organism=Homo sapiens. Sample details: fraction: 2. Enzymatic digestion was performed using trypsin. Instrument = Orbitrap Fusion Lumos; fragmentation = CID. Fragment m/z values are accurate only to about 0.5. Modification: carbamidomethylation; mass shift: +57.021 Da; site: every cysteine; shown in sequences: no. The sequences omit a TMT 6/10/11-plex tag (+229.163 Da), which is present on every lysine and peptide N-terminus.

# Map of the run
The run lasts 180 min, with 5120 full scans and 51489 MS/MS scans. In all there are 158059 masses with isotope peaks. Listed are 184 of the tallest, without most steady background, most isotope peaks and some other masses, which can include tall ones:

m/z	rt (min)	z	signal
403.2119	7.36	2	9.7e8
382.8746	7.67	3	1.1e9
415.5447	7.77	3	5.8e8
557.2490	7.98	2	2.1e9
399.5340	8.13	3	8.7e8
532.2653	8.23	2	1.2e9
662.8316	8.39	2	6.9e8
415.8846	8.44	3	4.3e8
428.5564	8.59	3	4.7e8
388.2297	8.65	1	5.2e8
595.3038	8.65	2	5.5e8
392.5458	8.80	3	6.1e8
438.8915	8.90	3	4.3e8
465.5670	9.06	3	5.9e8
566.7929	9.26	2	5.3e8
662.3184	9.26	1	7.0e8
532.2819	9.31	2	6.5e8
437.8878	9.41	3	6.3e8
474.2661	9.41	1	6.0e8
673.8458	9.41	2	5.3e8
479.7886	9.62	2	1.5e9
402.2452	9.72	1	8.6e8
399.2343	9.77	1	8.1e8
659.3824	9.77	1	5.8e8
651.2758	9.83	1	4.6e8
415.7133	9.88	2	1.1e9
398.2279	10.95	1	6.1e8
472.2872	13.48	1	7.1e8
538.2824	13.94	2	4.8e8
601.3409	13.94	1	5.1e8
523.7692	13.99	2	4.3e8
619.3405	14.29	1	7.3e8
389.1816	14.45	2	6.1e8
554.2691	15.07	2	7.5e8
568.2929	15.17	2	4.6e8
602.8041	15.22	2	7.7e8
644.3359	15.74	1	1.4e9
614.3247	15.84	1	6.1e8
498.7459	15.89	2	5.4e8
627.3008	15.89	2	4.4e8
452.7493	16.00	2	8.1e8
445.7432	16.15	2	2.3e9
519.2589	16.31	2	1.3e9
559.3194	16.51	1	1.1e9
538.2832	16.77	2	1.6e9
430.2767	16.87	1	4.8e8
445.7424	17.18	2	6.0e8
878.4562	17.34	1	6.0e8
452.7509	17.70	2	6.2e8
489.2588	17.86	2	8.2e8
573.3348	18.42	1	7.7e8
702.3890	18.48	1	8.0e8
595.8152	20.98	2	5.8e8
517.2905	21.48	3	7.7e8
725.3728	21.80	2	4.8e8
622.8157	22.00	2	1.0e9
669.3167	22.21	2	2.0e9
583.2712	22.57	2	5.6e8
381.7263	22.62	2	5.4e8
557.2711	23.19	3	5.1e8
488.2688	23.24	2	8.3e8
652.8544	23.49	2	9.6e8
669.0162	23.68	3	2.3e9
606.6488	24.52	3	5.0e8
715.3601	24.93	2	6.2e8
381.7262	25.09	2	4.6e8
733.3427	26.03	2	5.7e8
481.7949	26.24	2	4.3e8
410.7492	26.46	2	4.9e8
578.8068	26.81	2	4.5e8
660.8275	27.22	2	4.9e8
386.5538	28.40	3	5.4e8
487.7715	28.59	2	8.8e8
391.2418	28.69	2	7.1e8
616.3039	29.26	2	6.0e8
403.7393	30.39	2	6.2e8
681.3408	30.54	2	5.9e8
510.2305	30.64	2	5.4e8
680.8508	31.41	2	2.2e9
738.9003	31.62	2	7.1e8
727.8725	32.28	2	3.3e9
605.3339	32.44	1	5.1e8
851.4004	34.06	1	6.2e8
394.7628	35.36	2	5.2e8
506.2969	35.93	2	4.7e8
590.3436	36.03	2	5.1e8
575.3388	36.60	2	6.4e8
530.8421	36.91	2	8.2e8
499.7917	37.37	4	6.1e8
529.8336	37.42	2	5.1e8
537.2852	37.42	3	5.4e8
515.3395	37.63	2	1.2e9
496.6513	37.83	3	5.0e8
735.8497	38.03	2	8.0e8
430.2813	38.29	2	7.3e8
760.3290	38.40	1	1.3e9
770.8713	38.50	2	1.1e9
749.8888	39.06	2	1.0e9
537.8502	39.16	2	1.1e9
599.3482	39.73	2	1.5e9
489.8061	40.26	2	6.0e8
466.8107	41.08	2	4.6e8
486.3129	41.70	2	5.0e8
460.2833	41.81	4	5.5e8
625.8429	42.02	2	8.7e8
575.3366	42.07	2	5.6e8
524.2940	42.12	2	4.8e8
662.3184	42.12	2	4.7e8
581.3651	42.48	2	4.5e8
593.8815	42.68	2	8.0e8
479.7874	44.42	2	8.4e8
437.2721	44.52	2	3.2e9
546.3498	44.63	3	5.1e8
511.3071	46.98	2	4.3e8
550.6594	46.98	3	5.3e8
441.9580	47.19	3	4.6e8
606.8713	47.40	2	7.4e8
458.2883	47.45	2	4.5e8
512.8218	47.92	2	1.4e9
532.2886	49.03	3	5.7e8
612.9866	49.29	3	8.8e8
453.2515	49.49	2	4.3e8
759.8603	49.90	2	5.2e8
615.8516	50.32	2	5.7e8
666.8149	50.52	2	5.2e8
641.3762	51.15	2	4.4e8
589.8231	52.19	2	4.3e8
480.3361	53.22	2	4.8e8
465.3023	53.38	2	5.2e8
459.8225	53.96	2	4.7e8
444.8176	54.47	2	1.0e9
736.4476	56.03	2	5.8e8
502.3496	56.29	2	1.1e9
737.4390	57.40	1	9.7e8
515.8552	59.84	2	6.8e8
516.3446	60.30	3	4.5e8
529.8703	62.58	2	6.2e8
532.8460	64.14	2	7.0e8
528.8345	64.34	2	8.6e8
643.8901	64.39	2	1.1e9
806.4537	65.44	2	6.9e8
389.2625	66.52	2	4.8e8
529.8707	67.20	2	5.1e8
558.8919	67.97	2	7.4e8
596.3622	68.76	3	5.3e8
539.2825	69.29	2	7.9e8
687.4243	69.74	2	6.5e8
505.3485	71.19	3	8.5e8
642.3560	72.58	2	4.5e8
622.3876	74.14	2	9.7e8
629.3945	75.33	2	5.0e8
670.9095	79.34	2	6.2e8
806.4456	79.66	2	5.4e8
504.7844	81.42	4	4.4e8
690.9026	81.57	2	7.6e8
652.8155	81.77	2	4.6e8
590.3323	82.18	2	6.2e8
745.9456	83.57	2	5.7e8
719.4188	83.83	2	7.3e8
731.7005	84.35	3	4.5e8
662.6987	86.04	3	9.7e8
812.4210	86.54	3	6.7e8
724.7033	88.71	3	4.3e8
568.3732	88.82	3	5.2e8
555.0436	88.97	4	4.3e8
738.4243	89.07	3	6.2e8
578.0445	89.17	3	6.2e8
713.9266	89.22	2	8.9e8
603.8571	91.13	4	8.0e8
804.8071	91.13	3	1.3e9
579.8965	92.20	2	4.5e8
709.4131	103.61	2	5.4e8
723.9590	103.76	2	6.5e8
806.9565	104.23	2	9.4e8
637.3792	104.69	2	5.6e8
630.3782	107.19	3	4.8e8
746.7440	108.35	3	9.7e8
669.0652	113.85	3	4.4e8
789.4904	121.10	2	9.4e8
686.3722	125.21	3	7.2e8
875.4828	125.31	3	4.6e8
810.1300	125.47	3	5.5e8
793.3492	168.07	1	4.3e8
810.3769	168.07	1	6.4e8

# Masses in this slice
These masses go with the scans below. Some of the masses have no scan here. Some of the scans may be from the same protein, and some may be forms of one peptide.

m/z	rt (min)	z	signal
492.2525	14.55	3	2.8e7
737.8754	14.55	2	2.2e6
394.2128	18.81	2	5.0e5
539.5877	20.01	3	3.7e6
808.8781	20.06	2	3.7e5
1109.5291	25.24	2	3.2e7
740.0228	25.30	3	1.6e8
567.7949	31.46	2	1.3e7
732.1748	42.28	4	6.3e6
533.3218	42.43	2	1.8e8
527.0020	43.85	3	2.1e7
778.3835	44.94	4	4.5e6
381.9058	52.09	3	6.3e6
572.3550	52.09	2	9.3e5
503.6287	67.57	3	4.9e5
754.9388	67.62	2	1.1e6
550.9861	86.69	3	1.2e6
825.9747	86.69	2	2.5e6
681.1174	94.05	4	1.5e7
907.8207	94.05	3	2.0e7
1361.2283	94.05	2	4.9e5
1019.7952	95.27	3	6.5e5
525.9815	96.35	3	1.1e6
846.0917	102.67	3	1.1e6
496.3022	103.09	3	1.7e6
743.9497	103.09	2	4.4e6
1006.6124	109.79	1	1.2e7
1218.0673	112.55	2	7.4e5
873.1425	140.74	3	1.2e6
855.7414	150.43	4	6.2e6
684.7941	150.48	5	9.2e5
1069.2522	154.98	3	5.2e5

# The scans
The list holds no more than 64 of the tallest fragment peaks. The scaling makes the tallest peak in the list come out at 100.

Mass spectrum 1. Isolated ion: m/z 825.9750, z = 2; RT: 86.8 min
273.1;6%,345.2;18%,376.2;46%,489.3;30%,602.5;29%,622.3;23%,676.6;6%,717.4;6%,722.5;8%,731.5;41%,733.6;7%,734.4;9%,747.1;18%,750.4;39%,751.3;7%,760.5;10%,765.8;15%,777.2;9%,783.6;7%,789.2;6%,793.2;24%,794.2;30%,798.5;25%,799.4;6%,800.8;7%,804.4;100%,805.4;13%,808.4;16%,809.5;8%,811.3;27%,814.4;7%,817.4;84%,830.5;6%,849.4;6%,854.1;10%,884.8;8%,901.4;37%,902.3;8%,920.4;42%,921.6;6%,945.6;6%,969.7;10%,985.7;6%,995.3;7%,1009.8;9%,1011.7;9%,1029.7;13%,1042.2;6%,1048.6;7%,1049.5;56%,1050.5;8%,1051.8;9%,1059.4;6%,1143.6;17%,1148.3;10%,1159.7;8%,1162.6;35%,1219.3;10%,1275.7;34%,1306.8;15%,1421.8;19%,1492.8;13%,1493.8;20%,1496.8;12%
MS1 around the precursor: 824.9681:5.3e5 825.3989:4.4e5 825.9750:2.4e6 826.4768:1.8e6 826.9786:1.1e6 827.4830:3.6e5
Marked peaks: 376.2 is y1+ +K, 489.3 is y2+ +L, 602.5 is y3+ +I, 731.5 is y4+ +E, 830.5 is y5+ +V, 901.4 is y6+ +A, 1029.7 is y7+ +Q, 1143.6 is y8+ +N, 1306.8 is y9+ +Y, 345.2 is b1+ +D, 622.3 is b3+ +YN, 750.4 is b4+ +Q, 920.4 is b6+ +AV, 1049.5 is b7+ +E, 1162.6 is b8+ +I, 1275.7 is b9+ +L, 1011.7 is y7-H2O+, 817.4 is precursor-H2O++, 751.3 is b4+ iso1, 902.3 is y6+ iso1, 921.6 is b6+ iso1, 1050.5 is b7+ iso1
Candidate sequences:
#1 DYNQAVEILK, probability 99%
Source protein: Intraflagellar transport protein 88 homolog (IFT88, Q13099)

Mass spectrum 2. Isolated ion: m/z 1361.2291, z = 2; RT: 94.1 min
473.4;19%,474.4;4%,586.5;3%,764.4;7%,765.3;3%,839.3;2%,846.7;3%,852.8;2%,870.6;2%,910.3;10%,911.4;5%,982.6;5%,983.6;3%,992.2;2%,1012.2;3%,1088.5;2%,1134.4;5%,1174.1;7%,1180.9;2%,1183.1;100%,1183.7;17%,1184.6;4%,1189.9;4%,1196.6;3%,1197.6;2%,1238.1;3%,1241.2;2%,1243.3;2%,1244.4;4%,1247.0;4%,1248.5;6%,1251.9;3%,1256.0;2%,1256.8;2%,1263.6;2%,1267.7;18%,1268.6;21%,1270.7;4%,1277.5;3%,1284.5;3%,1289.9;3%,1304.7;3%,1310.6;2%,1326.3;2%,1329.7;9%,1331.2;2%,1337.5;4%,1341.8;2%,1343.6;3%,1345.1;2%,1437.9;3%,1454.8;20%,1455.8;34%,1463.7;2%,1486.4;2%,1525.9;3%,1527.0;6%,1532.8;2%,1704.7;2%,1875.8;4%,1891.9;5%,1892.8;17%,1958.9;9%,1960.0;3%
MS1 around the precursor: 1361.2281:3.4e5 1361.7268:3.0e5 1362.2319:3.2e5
Marked peaks: 473.4 is y2+ +PK, 586.5 is y3+ +I, 846.7 is y5+ +FI, 1088.5 is y7+ +QN, 1189.9 is y8+ +T, 1454.8 is y11+ +PPA, 1525.9 is y12+ +A, 1183.1 is y20++, 764.4 is b5+, 1196.6 is b9+, 1267.7 is b10+ +A, 1532.8 is b13+ +PPA, 1875.8 is b16+ +TQN, 1437.9 is y11-NH3+, 910.3 is a7+, 474.4 is y2+ iso1, 765.3 is b5+ iso1, 1197.6 is b9+ iso1
Candidate sequences:
#1 QPPPDSSEEAPPATQNFIIPK, probability 99%
Source protein: Serine/threonine-protein phosphatase 2A activator (PTPA, Q15257)

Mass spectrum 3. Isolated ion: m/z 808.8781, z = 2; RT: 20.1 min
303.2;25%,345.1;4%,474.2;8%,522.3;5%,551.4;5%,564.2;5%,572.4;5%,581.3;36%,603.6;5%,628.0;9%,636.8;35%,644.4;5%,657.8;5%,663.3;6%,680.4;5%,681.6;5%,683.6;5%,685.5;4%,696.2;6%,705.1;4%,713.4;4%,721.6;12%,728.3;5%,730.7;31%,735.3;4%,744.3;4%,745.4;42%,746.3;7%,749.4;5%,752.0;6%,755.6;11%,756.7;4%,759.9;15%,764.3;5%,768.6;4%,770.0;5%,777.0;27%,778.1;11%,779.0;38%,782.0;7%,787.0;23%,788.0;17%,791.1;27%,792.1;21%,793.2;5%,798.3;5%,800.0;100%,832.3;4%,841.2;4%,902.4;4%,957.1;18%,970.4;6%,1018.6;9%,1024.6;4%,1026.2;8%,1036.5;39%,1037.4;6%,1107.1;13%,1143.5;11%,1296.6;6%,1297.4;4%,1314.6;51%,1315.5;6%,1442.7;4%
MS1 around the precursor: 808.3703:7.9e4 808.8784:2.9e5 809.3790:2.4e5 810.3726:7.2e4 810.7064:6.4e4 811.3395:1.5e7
Marked peaks: 303.2 is y3+ +AGR, 581.3 is y5+ +YD, 1143.5 is y9+, 572.4 is y9++, 636.8 is y10++ +E, 345.1 is b1+ +D, 474.2 is b2+ +E, 1036.5 is b6+, 1314.6 is b8+ +YD, 1442.7 is b10+ +AG, 564.2 is y5-NH3+, 628.0 is y10-H2O++, 1018.6 is b6-H2O+, 1296.6 is b8-H2O+, 800.0 is precursor-H2O++, 1037.4 is b6+ iso1, 1297.4 is b8-H2O+ iso1, 1315.5 is b8+ iso1
Candidate sequences:
#1 DEYRQDYDAGR, probability 99%
Source protein: Nuclear cap-binding protein subunit 2 (NCBP2, P52298)

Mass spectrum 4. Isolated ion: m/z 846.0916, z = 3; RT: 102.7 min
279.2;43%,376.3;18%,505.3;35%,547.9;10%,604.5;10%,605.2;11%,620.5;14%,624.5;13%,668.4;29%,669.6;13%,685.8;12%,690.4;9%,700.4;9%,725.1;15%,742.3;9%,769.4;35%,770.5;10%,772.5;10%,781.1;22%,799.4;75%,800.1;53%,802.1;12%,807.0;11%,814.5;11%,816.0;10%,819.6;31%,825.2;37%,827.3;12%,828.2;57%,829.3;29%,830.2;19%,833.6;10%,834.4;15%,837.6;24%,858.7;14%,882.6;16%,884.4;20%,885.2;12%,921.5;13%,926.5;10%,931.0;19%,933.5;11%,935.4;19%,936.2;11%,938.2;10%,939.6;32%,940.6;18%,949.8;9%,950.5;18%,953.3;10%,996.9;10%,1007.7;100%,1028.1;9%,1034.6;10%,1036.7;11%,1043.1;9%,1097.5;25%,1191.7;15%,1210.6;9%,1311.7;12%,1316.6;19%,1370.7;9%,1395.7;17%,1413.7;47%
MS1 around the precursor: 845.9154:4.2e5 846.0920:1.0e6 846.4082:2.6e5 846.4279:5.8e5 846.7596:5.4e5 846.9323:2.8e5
Marked peaks: 376.3 is y1+ +K, 505.3 is y2+ +E, 668.4 is y3+ +Y, 769.4 is y4+ +T, 882.6 is y5+ +L, 939.6 is y6+ +G, 1097.5 is y17++, 604.5 is b9++, 1370.7 is b10+ +Y, 685.8 is b10++, 799.4 is b12++ +NI, 828.2 is b13++ +G, 884.4 is b14++ +L, 935.4 is b15++ +T, 921.5 is y6-H2O+, 1034.6 is y7-H2O+, 1311.7 is y9-H2O+, 1007.7 is b16-H2O++, 669.6 is y3+ iso1, 770.5 is y4+ iso1, 940.6 is y6+ iso1
Candidate sequences:
#1 NDSSCTEALYNIGLTYEK, probability 90%
Source protein: Intraflagellar transport protein 88 homolog (IFT88, Q13099)

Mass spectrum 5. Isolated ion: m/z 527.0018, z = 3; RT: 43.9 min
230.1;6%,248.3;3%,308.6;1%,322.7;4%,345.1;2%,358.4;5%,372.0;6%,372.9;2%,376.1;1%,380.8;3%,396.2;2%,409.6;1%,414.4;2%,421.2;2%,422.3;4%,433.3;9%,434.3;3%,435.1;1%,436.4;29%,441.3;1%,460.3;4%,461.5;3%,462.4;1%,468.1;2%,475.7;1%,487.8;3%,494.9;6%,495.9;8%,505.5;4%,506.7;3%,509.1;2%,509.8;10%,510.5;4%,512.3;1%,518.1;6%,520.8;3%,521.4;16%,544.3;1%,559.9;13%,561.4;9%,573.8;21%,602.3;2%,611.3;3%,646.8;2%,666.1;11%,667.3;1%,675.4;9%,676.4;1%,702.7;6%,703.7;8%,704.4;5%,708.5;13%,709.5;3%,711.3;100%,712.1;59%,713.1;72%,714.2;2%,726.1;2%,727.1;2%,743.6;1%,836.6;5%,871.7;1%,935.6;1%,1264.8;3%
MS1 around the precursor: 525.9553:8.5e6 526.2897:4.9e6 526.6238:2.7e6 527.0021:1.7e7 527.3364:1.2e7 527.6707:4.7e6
Marked peaks: 433.3 is y2+ +GK, 561.4 is y3+ +Q, 708.5 is y4+ +F, 836.6 is y5+ +Q, 935.6 is y6+ +V, 322.7 is b2++ +GK, 436.4 is b4++ +VQ, 509.8 is b5++ +F, 573.8 is b6++ +Q, 358.4 is y1-H2O+, 521.4 is precursor-H2O+++, 434.3 is y2+ iso1, 709.5 is y4+ iso1
Candidate sequences:
#1 GKVQFQGK, probability 99%
Source protein: Lupus La protein (SSB, P05455)

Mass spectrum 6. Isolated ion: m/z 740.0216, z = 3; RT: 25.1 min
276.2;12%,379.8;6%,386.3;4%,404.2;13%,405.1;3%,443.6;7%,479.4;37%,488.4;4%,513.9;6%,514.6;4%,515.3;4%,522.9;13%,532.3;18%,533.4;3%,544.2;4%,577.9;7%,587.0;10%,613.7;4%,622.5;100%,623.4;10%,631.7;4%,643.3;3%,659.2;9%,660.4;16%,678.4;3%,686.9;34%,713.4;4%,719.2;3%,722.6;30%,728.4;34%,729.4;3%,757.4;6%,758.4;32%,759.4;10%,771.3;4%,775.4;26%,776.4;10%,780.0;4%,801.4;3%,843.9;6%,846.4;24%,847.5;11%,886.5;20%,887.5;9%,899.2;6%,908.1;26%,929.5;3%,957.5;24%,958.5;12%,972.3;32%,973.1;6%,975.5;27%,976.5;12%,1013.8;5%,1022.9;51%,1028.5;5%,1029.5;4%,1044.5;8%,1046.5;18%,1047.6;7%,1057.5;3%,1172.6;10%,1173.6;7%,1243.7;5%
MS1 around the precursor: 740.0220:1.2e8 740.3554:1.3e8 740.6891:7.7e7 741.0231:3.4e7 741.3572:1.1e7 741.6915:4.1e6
Marked peaks: 276.2 is y2+ +TR, 404.2 is y3+ +Q, 532.3 is y4+ +Q, 660.4 is y5+ +Q, 775.4 is y6+ +D, 846.4 is y7+ +A, 975.5 is y8+ +E, 488.4 is y8++, 1046.5 is y9+ +A, 544.2 is b3+ +DAQ, 659.2 is b4+ +D, 758.4 is b5+ +V, 886.5 is b6+ +Q, 957.5 is b7+ +A, 479.4 is b7++, 1044.5 is b8+ +S, 522.9 is b8++, 1172.6 is b9+ +Q, 587.0 is b9++, 1243.7 is b10+ +A, 622.5 is b10++, 686.9 is b11++ +E, 722.6 is b12++ +A, 780.0 is b13++ +D, 843.9 is b14++ +Q, 908.1 is b15++ +Q, 972.3 is b16++ +Q, 1022.9 is b17++ +T, 386.3 is y3-H2O+, 643.3 is y5-NH3+, 757.4 is y6-H2O+, 1028.5 is y9-H2O+, 577.9 is b9-H2O++, 713.4 is b12-H2O++, 405.1 is y3+ iso1, 533.4 is y4+ iso1, 759.4 is b5+ iso1, 776.4 is y6+ iso1, 847.5 is y7+ iso1, 887.5 is b6+ iso1, 958.5 is b7+ iso1, 976.5 is y8+ iso1, 1047.6 is y9+ iso1, 1173.6 is b9+ iso1
Candidate sequences:
#1 DAQDVQASQAEADQQQTR, probability 99%
Source protein: Ribosome-binding protein 1 (RRBP1, Q9P2E9)

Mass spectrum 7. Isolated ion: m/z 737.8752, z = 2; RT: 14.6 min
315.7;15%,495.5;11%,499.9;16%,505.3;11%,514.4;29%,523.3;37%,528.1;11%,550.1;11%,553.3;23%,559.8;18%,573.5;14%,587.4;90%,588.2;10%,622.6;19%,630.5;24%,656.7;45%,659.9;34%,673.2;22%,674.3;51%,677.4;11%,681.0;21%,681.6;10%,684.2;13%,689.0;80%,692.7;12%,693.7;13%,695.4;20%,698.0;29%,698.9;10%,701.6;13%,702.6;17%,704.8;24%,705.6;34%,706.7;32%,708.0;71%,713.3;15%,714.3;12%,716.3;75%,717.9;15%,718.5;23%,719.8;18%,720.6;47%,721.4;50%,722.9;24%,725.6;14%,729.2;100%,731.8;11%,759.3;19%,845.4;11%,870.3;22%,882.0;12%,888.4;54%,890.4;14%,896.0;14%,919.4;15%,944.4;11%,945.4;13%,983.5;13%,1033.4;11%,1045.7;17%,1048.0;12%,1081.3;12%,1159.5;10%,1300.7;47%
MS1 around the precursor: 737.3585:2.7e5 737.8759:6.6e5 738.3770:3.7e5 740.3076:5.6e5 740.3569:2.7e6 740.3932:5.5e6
Marked peaks: 573.5 is y4+, 630.5 is y5+ +G, 315.7 is y5++, 759.3 is y6+ +E, 888.4 is y7+ +E, 587.4 is b3+ +ELD, 845.4 is b5+ +EE, 1300.7 is b9+, 729.2 is precursor-H2O++
Candidate sequences:
#1 ELDEEGNQRR, probability 95%
Source protein: Rho-associated protein kinase 1 (ROCK1, Q13464)

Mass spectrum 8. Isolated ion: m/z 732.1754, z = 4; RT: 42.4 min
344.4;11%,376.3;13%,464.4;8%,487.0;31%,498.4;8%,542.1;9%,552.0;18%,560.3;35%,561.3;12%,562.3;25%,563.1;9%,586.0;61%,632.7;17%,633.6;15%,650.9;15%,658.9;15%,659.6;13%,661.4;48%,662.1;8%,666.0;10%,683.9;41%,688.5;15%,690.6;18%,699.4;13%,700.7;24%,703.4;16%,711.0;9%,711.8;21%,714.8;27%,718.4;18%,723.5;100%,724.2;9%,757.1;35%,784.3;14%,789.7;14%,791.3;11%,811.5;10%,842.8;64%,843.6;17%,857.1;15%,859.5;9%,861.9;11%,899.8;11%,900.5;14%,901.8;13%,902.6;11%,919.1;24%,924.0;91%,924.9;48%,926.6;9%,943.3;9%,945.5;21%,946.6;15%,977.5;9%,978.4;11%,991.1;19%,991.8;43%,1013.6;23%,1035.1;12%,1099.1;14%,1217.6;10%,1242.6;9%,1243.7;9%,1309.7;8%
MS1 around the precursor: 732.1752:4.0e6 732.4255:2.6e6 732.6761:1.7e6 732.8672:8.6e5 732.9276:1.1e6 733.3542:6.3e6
Marked peaks: 376.3 is y1+ +K, 487.0 is y5++, 842.8 is y9++, 562.3 is y9+++, 586.0 is y10+++ +A, 991.1 is y12++ +PE, 1035.1 is y13++ +S, 1099.1 is y14++ +Q, 789.7 is y16+++ +VA, 344.4 is b1+ +N, 560.3 is b3+ +TD, 945.5 is b7+, 1242.6 is b10+ +PEA, 977.5 is b14++, 661.4 is y12+++ or b11-H2O++, 561.3 is b3+ iso1, 946.6 is b7+ iso1
Candidate sequences:
#1 NTDVAQSPEAPKQEAPAKK, probability 99%
Source protein: Ribosome-binding protein 1 (RRBP1, Q9P2E9)

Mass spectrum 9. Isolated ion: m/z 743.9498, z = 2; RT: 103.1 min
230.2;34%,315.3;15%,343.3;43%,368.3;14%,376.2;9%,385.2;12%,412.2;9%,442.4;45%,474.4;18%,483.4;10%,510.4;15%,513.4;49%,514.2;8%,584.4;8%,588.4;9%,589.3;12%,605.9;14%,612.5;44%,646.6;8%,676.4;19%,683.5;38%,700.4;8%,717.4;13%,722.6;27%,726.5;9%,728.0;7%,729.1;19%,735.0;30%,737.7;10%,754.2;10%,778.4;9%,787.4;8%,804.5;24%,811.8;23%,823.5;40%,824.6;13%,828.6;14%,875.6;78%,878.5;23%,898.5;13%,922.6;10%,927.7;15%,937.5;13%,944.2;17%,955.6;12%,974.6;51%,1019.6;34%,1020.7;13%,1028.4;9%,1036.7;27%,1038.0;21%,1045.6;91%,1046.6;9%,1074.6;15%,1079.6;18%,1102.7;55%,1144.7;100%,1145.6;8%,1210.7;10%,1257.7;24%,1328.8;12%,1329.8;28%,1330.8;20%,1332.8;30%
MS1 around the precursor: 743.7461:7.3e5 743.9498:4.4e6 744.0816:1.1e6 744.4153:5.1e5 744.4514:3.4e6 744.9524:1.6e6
Marked peaks: 385.2 is y3+ +PLR, 589.3 is y5+ +GF, 676.4 is y6+ +S, 804.5 is y7+ +Q, 875.6 is y8+ +A, 974.6 is y9+ +V, 1045.6 is y10+ +A, 1144.7 is y11+ +V, 343.3 is b1+ +L, 442.4 is b2+ +V, 513.4 is b3+ +A, 612.5 is b4+ +V, 683.5 is b5+ +A, 898.5 is b7+ +QS, 955.6 is b8+ +G, 1102.7 is b9+ +F, 368.3 is y3-NH3+, 787.4 is y7-NH3+, 937.5 is b8-H2O+, 315.3 is a1+, 584.4 is a4+, 735.0 is precursor-H2O++, 514.2 is b3+ iso1, 1046.6 is y10+ iso1, 1145.6 is y11+ iso1
Candidate sequences:
#1 LVAVAQSGFPLR, probability 99%
Source protein: RalBP1-associated Eps domain-containing protein 1 (REPS1, Q96D71)

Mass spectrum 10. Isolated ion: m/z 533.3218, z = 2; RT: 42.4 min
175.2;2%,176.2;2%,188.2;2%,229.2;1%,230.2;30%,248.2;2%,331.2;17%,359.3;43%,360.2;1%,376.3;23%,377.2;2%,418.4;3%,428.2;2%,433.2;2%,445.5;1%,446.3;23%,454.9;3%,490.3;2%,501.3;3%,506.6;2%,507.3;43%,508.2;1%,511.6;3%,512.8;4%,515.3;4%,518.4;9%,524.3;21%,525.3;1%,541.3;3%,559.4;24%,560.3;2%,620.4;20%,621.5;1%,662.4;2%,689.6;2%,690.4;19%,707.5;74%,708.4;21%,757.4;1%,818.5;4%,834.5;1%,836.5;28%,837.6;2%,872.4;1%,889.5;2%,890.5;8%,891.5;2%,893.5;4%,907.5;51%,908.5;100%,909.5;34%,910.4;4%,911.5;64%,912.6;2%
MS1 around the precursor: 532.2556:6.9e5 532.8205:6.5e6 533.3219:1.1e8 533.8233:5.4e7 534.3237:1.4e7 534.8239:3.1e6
Marked peaks: 359.3 is y3+ +ALR, 620.4 is b3+ +FSR, 707.5 is b4+ +S, 690.4 is b4-NH3+, 446.3 is y4+ or b2-H2O+, 524.3 is precursor-H2O++, 360.2 is y3+ iso1, 621.5 is b3+ iso1, 708.4 is b4+ iso1
Candidate sequences:
#1 FSRSALR, probability 75%
Source protein: Microtubule-associated protein 1B (MAP1B, P46821), if the peptide is right

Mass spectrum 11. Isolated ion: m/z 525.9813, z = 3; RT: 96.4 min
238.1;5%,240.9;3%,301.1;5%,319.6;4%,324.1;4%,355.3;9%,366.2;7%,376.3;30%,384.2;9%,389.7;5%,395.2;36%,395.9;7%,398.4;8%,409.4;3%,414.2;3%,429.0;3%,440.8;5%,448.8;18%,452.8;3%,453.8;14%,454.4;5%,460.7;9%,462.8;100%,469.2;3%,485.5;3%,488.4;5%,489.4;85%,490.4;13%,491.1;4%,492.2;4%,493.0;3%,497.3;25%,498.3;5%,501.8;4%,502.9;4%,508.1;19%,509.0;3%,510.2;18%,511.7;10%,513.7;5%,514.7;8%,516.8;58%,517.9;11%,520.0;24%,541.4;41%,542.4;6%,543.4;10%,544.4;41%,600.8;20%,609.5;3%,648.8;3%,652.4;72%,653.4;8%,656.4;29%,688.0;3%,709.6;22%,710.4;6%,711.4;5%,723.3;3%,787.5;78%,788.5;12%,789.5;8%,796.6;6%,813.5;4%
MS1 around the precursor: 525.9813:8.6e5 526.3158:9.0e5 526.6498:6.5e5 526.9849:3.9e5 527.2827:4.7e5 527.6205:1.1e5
Marked peaks: 376.3 is y1+ +K, 489.4 is y2+ +L, 652.4 is y3+ +Y, 395.2 is y4++ +H, 460.7 is y5++ +M, 609.5 is y8++ +ALL, 543.4 is b3+ +EAL, 656.4 is b4+ +L, 787.5 is b5+ +M, 462.8 is b6++ +H, 544.4 is b7++ +Y, 600.8 is b8++ +L, 453.8 is b6-H2O++, 520.0 is precursor-H2O+++, 490.4 is y2+ iso1, 653.4 is y3+ iso1, 788.5 is b5+ iso1
Candidate sequences:
#1 EALLMHYLK, probability 99%
Source protein: Zinc finger protein Rlf (RLF, Q13129)

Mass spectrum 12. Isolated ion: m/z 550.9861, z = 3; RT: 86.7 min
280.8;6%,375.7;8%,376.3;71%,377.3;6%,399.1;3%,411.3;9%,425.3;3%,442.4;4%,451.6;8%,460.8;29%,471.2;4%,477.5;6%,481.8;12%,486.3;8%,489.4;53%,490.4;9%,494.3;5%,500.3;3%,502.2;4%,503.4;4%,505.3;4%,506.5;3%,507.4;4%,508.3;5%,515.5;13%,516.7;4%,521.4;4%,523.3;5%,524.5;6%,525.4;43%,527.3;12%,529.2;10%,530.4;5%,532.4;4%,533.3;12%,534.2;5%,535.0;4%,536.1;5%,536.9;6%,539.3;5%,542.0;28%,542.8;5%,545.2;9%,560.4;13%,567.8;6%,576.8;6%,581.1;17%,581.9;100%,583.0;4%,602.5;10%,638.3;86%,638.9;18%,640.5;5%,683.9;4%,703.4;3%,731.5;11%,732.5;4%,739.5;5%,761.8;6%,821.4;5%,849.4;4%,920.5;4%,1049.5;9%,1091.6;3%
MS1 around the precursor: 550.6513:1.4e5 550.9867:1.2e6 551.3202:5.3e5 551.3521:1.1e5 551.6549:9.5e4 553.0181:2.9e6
The same neutral mass as scan 1, at another charge and at about the same time. Shared peaks include scan 1's b6+, b7+, y1+, y2+, y3+ and y4+.
Marked peaks: 376.3 is y1+ +K, 489.4 is y2+ +L, 602.5 is y3+ +I, 731.5 is y4+ +E, 515.5 is y7++ +QAV, 508.3 is b2+ +DY, 821.4 is b5+ +NQA, 411.3 is b5++, 920.5 is b6+ +V, 460.8 is b6++, 1049.5 is b7+ +E, 525.4 is b7++, 581.9 is b8++ +I, 638.3 is b9++ +L, 545.2 is precursor-H2O+++, 377.3 is y1+ iso1, 490.4 is y2+ iso1
Candidate sequences:
#1 DYNQAVEILK, probability 99%
Source protein: Intraflagellar transport protein 88 homolog (IFT88, Q13099)

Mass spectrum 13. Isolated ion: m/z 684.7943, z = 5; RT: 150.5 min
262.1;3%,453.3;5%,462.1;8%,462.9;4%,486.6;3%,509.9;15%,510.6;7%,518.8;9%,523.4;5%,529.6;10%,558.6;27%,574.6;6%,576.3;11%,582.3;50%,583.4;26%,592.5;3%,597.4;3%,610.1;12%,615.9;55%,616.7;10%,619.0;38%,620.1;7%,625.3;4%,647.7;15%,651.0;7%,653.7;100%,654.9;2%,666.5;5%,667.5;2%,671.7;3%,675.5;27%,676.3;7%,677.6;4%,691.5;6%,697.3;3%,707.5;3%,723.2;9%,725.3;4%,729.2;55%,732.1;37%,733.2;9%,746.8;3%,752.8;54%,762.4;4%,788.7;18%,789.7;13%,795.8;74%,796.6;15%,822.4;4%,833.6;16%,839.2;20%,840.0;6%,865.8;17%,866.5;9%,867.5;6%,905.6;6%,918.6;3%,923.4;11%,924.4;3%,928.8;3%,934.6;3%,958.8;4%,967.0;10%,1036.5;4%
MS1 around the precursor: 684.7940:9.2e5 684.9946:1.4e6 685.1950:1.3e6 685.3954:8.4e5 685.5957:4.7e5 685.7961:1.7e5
Marked peaks: 523.4 is y2+ +FK, 615.9 is y12+++, 653.7 is y13+++ +L, 752.8 is y16+++ +ALL, 795.8 is y17+++ +E, 707.5 is b4+, 822.4 is b5+ +D, 1036.5 is b7+ +TL, 518.8 is b7++, 619.0 is b9++ +EA, 675.5 is b10++ +L, 732.1 is b11++ +L, 788.7 is b12++ +L, 839.2 is b13++ +T, 729.2 is y15+++ or y8++, 923.4 is b6+ or y12++
Candidate sequences:
#1 TCESDTLEALLLTASERPKPLLFK, probability 99%
Source protein: UDP-glucose:glycoprotein glucosyltransferase 1 (UGGT1, Q9NYU2)

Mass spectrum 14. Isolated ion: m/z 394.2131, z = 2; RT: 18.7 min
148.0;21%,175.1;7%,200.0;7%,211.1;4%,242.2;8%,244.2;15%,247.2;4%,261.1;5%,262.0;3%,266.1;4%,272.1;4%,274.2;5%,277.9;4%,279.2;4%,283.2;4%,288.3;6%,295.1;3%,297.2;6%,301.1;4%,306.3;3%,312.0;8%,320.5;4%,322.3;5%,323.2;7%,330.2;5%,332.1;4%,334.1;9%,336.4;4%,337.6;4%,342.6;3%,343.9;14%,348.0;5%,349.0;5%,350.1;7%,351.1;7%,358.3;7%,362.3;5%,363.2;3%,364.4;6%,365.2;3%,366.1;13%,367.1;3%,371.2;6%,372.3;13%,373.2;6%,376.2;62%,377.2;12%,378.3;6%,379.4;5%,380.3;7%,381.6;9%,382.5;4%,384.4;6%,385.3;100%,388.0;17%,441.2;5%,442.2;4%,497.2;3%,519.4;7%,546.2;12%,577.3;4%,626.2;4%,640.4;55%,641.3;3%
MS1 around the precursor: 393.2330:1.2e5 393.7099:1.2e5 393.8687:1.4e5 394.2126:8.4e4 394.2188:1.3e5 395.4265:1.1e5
Marked peaks: none made
Candidate sequences: no reliable match

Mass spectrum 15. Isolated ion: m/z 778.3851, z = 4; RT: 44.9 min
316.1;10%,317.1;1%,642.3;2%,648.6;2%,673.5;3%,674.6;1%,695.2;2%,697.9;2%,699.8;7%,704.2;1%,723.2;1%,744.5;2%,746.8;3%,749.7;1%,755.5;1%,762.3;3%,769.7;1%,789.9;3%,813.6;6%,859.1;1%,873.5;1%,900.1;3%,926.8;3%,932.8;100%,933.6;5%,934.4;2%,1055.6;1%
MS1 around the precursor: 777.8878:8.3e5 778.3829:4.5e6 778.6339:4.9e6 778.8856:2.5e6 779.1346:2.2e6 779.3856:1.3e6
Marked peaks: none made
Candidate sequences: no peptide assigned

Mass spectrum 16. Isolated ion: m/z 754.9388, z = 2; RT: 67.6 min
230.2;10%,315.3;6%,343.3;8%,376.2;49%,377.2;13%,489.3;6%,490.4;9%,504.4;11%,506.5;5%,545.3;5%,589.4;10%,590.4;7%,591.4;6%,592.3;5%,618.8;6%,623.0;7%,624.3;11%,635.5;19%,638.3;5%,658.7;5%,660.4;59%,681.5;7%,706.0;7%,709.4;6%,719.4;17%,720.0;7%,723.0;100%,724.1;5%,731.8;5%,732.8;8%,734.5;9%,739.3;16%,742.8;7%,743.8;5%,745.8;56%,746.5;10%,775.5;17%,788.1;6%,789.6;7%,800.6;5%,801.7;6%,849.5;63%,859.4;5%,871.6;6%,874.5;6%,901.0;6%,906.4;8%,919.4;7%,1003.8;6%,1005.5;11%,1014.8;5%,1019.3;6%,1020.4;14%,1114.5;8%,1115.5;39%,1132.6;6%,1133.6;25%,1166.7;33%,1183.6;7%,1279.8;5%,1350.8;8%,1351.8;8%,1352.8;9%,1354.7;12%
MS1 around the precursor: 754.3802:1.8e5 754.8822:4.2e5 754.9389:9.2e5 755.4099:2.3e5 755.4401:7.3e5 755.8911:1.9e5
Marked peaks: 376.2 is y1+ +K, 504.4 is y2+ +Q, 660.4 is y4+ +GV, 775.5 is y5+ +D, 874.5 is y6+ +V, 1166.7 is y8+ +YE, 343.3 is b1+ +I, 635.5 is b3+ +YE, 734.5 is b4+ +V, 849.5 is b5+ +D, 906.4 is b6+ +G, 1005.5 is b7+ +V, 1133.6 is b8+ +Q, 489.3 is b2-NH3+, 315.3 is a1+, 745.8 is precursor-H2O++, 377.2 is y1+ iso1
Candidate sequences:
#1 IYEVDGVQK, probability 99%
Source protein: Kinesin-like protein KIF16B (KIF16B, Q96L93)

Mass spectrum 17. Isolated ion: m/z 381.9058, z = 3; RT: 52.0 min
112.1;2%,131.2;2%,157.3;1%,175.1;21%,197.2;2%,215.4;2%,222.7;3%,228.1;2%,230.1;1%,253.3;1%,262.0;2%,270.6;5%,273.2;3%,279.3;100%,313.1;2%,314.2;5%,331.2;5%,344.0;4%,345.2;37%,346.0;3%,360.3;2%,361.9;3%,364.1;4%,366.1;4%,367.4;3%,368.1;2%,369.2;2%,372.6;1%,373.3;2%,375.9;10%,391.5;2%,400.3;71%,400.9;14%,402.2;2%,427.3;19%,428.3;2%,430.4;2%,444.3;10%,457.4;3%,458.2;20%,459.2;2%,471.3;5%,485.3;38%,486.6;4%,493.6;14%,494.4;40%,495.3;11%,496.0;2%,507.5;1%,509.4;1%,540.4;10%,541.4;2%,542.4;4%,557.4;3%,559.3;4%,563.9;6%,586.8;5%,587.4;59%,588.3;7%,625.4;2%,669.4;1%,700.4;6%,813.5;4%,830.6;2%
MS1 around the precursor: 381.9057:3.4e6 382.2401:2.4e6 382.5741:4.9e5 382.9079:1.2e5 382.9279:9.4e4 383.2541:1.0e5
Marked peaks: 175.1 is y1+ +R, 331.2 is y2+ +R, 444.3 is y3+ +L, 222.7 is y3++, 557.4 is y4+ +I, 279.3 is y4++, 400.3 is y6++ +IE, 345.2 is b1+ +D, 458.2 is b2+ +I, 587.4 is b3+ +E, 700.4 is b4+ +I, 813.5 is b5+ +L, 485.3 is b6++ +R, 314.2 is y2-NH3+, 427.3 is y3-NH3+, 540.4 is y4-NH3+, 430.4 is a2+, 559.3 is a3+, 375.9 is precursor-H2O+++, 428.3 is y3-NH3+ iso1, 459.2 is b2+ iso1, 541.4 is y4-NH3+ iso1, 588.3 is b3+ iso1
Candidate sequences:
#1 DIEILRR, probability 99%
Source protein: Rho-associated protein kinase 1 (ROCK1, Q13464)

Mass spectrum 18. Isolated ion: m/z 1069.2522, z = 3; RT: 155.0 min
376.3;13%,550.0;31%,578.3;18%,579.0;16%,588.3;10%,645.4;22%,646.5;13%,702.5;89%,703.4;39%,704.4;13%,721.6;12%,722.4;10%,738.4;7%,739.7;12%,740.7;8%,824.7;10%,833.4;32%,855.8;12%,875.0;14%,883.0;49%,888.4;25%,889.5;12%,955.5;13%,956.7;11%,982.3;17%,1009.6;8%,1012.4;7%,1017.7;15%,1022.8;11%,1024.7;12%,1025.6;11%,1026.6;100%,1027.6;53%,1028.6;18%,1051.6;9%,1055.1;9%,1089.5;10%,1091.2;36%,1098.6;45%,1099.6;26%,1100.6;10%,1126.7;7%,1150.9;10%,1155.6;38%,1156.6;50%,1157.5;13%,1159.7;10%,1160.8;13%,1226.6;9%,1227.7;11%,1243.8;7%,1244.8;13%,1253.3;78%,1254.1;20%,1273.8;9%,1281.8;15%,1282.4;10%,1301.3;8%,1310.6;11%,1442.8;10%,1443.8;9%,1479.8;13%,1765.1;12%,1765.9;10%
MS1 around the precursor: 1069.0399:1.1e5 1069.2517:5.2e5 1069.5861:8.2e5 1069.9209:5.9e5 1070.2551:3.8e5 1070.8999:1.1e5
Marked peaks: 376.3 is y1+ +K, 588.3 is y3+ +PD, 645.4 is y4+ +G, 702.5 is y5+ +G, 888.4 is y6+ +W, 1098.6 is y8+ +PL, 550.0 is y8++, 1155.6 is y9+ +G, 578.3 is y9++, 1226.6 is y10+ +A, 1442.8 is y12+ +SE, 955.5 is b8+, 1026.6 is b9+ +A, 833.4 is b14++, 1159.7 is b21++, 1009.6 is b9-NH3+, 1243.8 is b22-H2O++, 703.4 is y5+ iso1, 889.5 is y6+ iso1, 1027.6 is b9+ iso1, 1099.6 is y8+ iso1, 1443.8 is y12+ iso1
Candidate sequences:
#1 VQLGGLGTAPLNQWVSEAGPLWGGPDK, probability 90%
Source protein: GRB10-interacting GYF protein 1 (GIGYF1, O75420)

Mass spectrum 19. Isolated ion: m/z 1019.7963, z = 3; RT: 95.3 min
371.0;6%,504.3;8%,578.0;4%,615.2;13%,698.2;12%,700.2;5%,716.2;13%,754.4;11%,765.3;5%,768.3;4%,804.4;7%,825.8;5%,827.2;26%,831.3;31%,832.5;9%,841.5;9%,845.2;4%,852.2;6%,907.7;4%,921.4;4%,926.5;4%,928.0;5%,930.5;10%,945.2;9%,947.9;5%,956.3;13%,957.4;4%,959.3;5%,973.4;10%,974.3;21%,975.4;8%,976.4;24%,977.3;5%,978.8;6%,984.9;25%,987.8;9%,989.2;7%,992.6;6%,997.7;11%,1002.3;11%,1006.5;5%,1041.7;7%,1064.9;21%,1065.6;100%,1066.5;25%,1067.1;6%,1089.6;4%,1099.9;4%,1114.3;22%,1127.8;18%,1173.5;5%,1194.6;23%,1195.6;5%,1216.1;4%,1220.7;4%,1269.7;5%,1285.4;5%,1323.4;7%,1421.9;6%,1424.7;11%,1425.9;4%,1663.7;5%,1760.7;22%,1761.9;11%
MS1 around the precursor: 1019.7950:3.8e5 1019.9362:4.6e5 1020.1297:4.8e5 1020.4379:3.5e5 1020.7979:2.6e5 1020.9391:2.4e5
Marked peaks: 831.3 is y7+, 930.5 is y8+ +V, 578.0 is y10++ +SH, 1269.7 is y11+ +D, 1041.7 is y18++, 1127.8 is y20++ +GD, 1220.7 is y22++ +AD, 804.4 is b6+, 976.4 is b8+ +GD, 1064.9 is b18++, 1114.3 is b19++ +V, 716.2 is y6-H2O+, 832.5 is y7+ iso1, 977.3 is b8+ iso1
Candidate sequences:
#1 EDGSADGDPVQIDFIDSHVPGEDEER, probability 90%
Source protein: Leucine-rich repeat and calponin homology domain-containing protein 4 (LRCH4, O75427)

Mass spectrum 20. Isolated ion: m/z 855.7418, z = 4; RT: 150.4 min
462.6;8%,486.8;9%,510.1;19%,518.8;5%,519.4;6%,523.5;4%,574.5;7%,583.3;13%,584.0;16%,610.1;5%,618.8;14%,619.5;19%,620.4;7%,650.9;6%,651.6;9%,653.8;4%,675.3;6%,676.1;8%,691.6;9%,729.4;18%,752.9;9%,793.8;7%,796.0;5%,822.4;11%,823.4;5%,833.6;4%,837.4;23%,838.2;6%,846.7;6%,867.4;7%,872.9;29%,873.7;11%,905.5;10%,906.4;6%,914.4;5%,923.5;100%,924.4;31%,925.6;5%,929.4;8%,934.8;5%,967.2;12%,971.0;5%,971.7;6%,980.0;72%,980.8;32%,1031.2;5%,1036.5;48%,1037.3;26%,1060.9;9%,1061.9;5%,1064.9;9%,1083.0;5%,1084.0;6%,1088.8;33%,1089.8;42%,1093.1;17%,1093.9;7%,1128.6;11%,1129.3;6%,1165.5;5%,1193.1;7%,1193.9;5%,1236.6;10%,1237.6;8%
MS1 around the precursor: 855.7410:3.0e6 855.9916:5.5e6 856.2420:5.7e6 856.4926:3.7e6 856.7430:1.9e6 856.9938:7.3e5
Marked peaks: 523.5 is y2+ +FK, 846.7 is y5+ +PLL, 837.4 is y10++, 872.9 is y11++ +A, 980.0 is y13++ +LT, 1093.1 is y15++ +LL, 1128.6 is y16++ +A, 1193.1 is y17++ +E, 822.4 is b5+, 1165.5 is b8+ +TLE, 1236.6 is b9+ +A, 1060.9 is b17++, 619.5 is y3-NH3+, 905.5 is b6-H2O+ or y20+++, 923.5 is b6+ or y12++, 1036.5 is b7+ or y14++, 823.4 is b5+ iso1, 1237.6 is b9+ iso1
Candidate sequences:
#1 TCESDTLEALLLTASERPKPLLFK, probability 99%
Source protein: UDP-glucose:glycoprotein glucosyltransferase 1 (UGGT1, Q9NYU2)

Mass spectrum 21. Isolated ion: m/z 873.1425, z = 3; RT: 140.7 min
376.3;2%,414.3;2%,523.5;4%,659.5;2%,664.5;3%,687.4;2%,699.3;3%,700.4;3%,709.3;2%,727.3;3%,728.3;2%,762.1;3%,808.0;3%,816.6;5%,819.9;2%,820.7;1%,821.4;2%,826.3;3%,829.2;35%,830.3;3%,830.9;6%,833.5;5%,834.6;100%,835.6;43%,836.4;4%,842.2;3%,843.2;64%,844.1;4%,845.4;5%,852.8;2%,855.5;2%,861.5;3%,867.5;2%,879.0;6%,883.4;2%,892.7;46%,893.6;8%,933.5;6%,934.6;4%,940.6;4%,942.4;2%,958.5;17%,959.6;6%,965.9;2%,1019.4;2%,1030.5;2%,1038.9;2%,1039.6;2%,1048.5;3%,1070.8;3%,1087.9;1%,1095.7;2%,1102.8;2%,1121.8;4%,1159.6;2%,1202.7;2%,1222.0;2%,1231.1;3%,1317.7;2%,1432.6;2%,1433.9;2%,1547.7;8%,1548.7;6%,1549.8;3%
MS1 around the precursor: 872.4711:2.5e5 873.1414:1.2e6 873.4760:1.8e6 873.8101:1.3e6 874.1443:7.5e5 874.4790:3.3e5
Marked peaks: 523.5 is y2+ +FK, 834.6 is y5+ +PTL, 933.5 is y6+ +V, 845.4 is b6+, 958.5 is b7+ +L, 1202.7 is b9+ +PF, 1432.6 is b11+ +DD, 1547.7 is b12+ +D, 843.2 is b13++ +H, 892.7 is b14++ +V, 1048.5 is b17++ +PTL, 1121.8 is b18++ +F, 816.6 is y5-H2O+, 940.6 is b7-H2O+, 835.6 is y5+ iso1, 934.6 is y6+ iso1, 959.6 is b7+ iso1, 1548.7 is b12+ iso1
Candidate sequences:
#1 ALLCGTLPFDDDHVPTLFK, probability 99%
Source protein: 5'-AMP-activated protein kinase catalytic subunit alpha-1 (PRKAA1, Q13131)

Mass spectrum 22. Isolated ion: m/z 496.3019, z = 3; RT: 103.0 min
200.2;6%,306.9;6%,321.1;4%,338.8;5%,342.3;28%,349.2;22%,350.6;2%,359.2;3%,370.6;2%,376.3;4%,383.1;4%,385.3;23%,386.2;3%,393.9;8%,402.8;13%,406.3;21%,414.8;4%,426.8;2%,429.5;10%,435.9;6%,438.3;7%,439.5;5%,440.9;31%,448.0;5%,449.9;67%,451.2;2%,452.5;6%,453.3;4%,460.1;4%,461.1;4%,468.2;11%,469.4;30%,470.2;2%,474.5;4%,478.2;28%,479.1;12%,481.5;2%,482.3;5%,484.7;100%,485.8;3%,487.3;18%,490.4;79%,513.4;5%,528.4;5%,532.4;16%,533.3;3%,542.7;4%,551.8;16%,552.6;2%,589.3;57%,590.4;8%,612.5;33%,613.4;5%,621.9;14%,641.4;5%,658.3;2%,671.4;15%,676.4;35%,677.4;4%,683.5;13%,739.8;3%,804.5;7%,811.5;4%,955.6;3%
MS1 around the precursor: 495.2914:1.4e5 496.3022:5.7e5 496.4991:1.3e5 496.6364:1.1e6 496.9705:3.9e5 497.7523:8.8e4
Same neutral mass as scan 9, at another charge and at about the same time. Recurring here: that scan's b3+, b4+, b5+, b8+, y3+, y5+, y6+ and y7+.
Marked peaks: 385.3 is y3+ +PLR, 532.4 is y4+ +F, 589.3 is y5+ +G, 676.4 is y6+ +S, 338.8 is y6++, 804.5 is y7+ +Q, 402.8 is y7++, 438.3 is y8++ +A, 513.4 is b3+ +LVA, 612.5 is b4+ +V, 683.5 is b5+ +A, 342.3 is b5++, 811.5 is b6+ +Q, 406.3 is b6++, 449.9 is b7++ +S, 955.6 is b8+ +G, 478.2 is b8++, 551.8 is b9++ +F, 440.9 is b7-H2O++, 469.4 is b8-H2O++, 490.4 is precursor-H2O+++, 386.2 is y3+ iso1, 533.3 is y4+ iso1, 590.4 is y5+ iso1, 613.4 is b4+ iso1, 677.4 is y6+ iso1
Candidate sequences:
#1 LVAVAQSGFPLR, probability 99%
Source protein: RalBP1-associated Eps domain-containing protein 1 (REPS1, Q96D71)

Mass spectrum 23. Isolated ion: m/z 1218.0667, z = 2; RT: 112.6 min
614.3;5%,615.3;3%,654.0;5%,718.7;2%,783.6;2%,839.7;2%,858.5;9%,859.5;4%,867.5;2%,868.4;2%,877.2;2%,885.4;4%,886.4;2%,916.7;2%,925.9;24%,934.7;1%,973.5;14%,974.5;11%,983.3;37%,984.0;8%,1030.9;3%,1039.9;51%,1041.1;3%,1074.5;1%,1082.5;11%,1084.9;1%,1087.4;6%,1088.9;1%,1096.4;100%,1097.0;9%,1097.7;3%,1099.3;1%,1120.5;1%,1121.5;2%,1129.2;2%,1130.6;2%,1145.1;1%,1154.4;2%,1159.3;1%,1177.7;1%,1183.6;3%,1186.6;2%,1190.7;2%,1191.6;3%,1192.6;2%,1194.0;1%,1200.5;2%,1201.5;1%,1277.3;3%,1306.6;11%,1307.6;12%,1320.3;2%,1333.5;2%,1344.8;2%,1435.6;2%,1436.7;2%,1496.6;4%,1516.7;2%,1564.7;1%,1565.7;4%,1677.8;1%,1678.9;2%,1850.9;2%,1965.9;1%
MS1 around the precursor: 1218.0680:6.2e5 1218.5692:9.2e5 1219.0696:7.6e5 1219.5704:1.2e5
Marked peaks: 614.3 is b3+ +RID, 858.5 is b5+ +ED, 973.5 is b6+ +D, 1191.6 is b8+ +FA, 1306.6 is b9+ +D, 1435.6 is b10+ +E, 1564.7 is b11+ +E, 1677.8 is b12+ +L, 925.9 is b14++ +GD, 983.3 is b15++ +D, 1039.9 is b16++ +L, 1096.4 is b17++ +L, 859.5 is b5+ iso1, 974.5 is b6+ iso1, 1192.6 is b8+ iso1, 1436.7 is b10+ iso1
Candidate sequences:
#1 RIDEDDFADEELGDDLLPE, probability 99%
Source protein: Intraflagellar transport protein 88 homolog (IFT88, Q13099)

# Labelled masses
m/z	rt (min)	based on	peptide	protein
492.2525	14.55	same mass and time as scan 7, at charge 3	ELDEEGNQRR	ROCK1
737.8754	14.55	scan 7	ELDEEGNQRR	ROCK1
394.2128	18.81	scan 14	unknown	-
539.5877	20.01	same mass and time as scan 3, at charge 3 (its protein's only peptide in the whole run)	DEYRQDYDAGR	NCBP2 (rests on one peptide)
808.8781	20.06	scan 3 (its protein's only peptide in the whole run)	DEYRQDYDAGR	NCBP2 (rests on one peptide)
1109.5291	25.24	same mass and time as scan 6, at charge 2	DAQDVQASQAEADQQQTR	RRBP1
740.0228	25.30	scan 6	DAQDVQASQAEADQQQTR	RRBP1
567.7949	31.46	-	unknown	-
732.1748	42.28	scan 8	NTDVAQSPEAPKQEAPAKK	RRBP1
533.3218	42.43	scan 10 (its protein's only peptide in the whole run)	FSRSALR (uncertain)	MAP1B, if the peptide is right (rests on one peptide)
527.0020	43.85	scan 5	GKVQFQGK	SSB
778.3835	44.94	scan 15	unknown	-
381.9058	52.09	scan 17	DIEILRR	ROCK1
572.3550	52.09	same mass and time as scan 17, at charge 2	DIEILRR	ROCK1
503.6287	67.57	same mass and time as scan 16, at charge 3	IYEVDGVQK	KIF16B
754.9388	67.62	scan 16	IYEVDGVQK	KIF16B
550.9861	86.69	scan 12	DYNQAVEILK	IFT88
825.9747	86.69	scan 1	DYNQAVEILK	IFT88
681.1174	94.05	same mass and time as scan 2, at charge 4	QPPPDSSEEAPPATQNFIIPK	PTPA
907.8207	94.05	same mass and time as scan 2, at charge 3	QPPPDSSEEAPPATQNFIIPK	PTPA
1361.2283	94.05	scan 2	QPPPDSSEEAPPATQNFIIPK	PTPA
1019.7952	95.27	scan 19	EDGSADGDPVQIDFIDSHVPGEDEER	LRCH4
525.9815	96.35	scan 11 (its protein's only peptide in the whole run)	EALLMHYLK	RLF (rests on one peptide)
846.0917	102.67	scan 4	NDSSCTEALYNIGLTYEK	IFT88
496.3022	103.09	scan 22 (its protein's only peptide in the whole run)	LVAVAQSGFPLR	REPS1 (rests on one peptide)
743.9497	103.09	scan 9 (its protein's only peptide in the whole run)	LVAVAQSGFPLR	REPS1 (rests on one peptide)
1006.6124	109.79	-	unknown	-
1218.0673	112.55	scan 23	RIDEDDFADEELGDDLLPE	IFT88
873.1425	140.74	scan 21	ALLCGTLPFDDDHVPTLFK	PRKAA1
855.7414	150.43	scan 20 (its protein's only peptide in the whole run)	TCESDTLEALLLTASERPKPLLFK	UGGT1 (rests on one peptide)
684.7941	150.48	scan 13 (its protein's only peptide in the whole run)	TCESDTLEALLLTASERPKPLLFK	UGGT1 (rests on one peptide)
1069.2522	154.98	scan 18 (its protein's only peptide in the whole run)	VQLGGLGTAPLNQWVSEAGPLWGGPDK	GIGYF1 (rests on one peptide)

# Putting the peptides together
- Scans 1, 4, 12 and 23: 3 peptides of Intraflagellar transport protein 88 homolog (IFT88, Q13099). These scans cover residues 430-439, 513-530 and 806-824 of its 824 residues.
- Scans 6 and 8: 2 peptides of Ribosome-binding protein 1 (RRBP1, Q9P2E9). These scans cover residues 609-627 and 971-988 of its 1410 residues.
- Scans 7 and 17: 2 peptides of Rho-associated protein kinase 1 (ROCK1, Q13464). These scans cover residues 466-475 and 951-957 of its 1354 residues.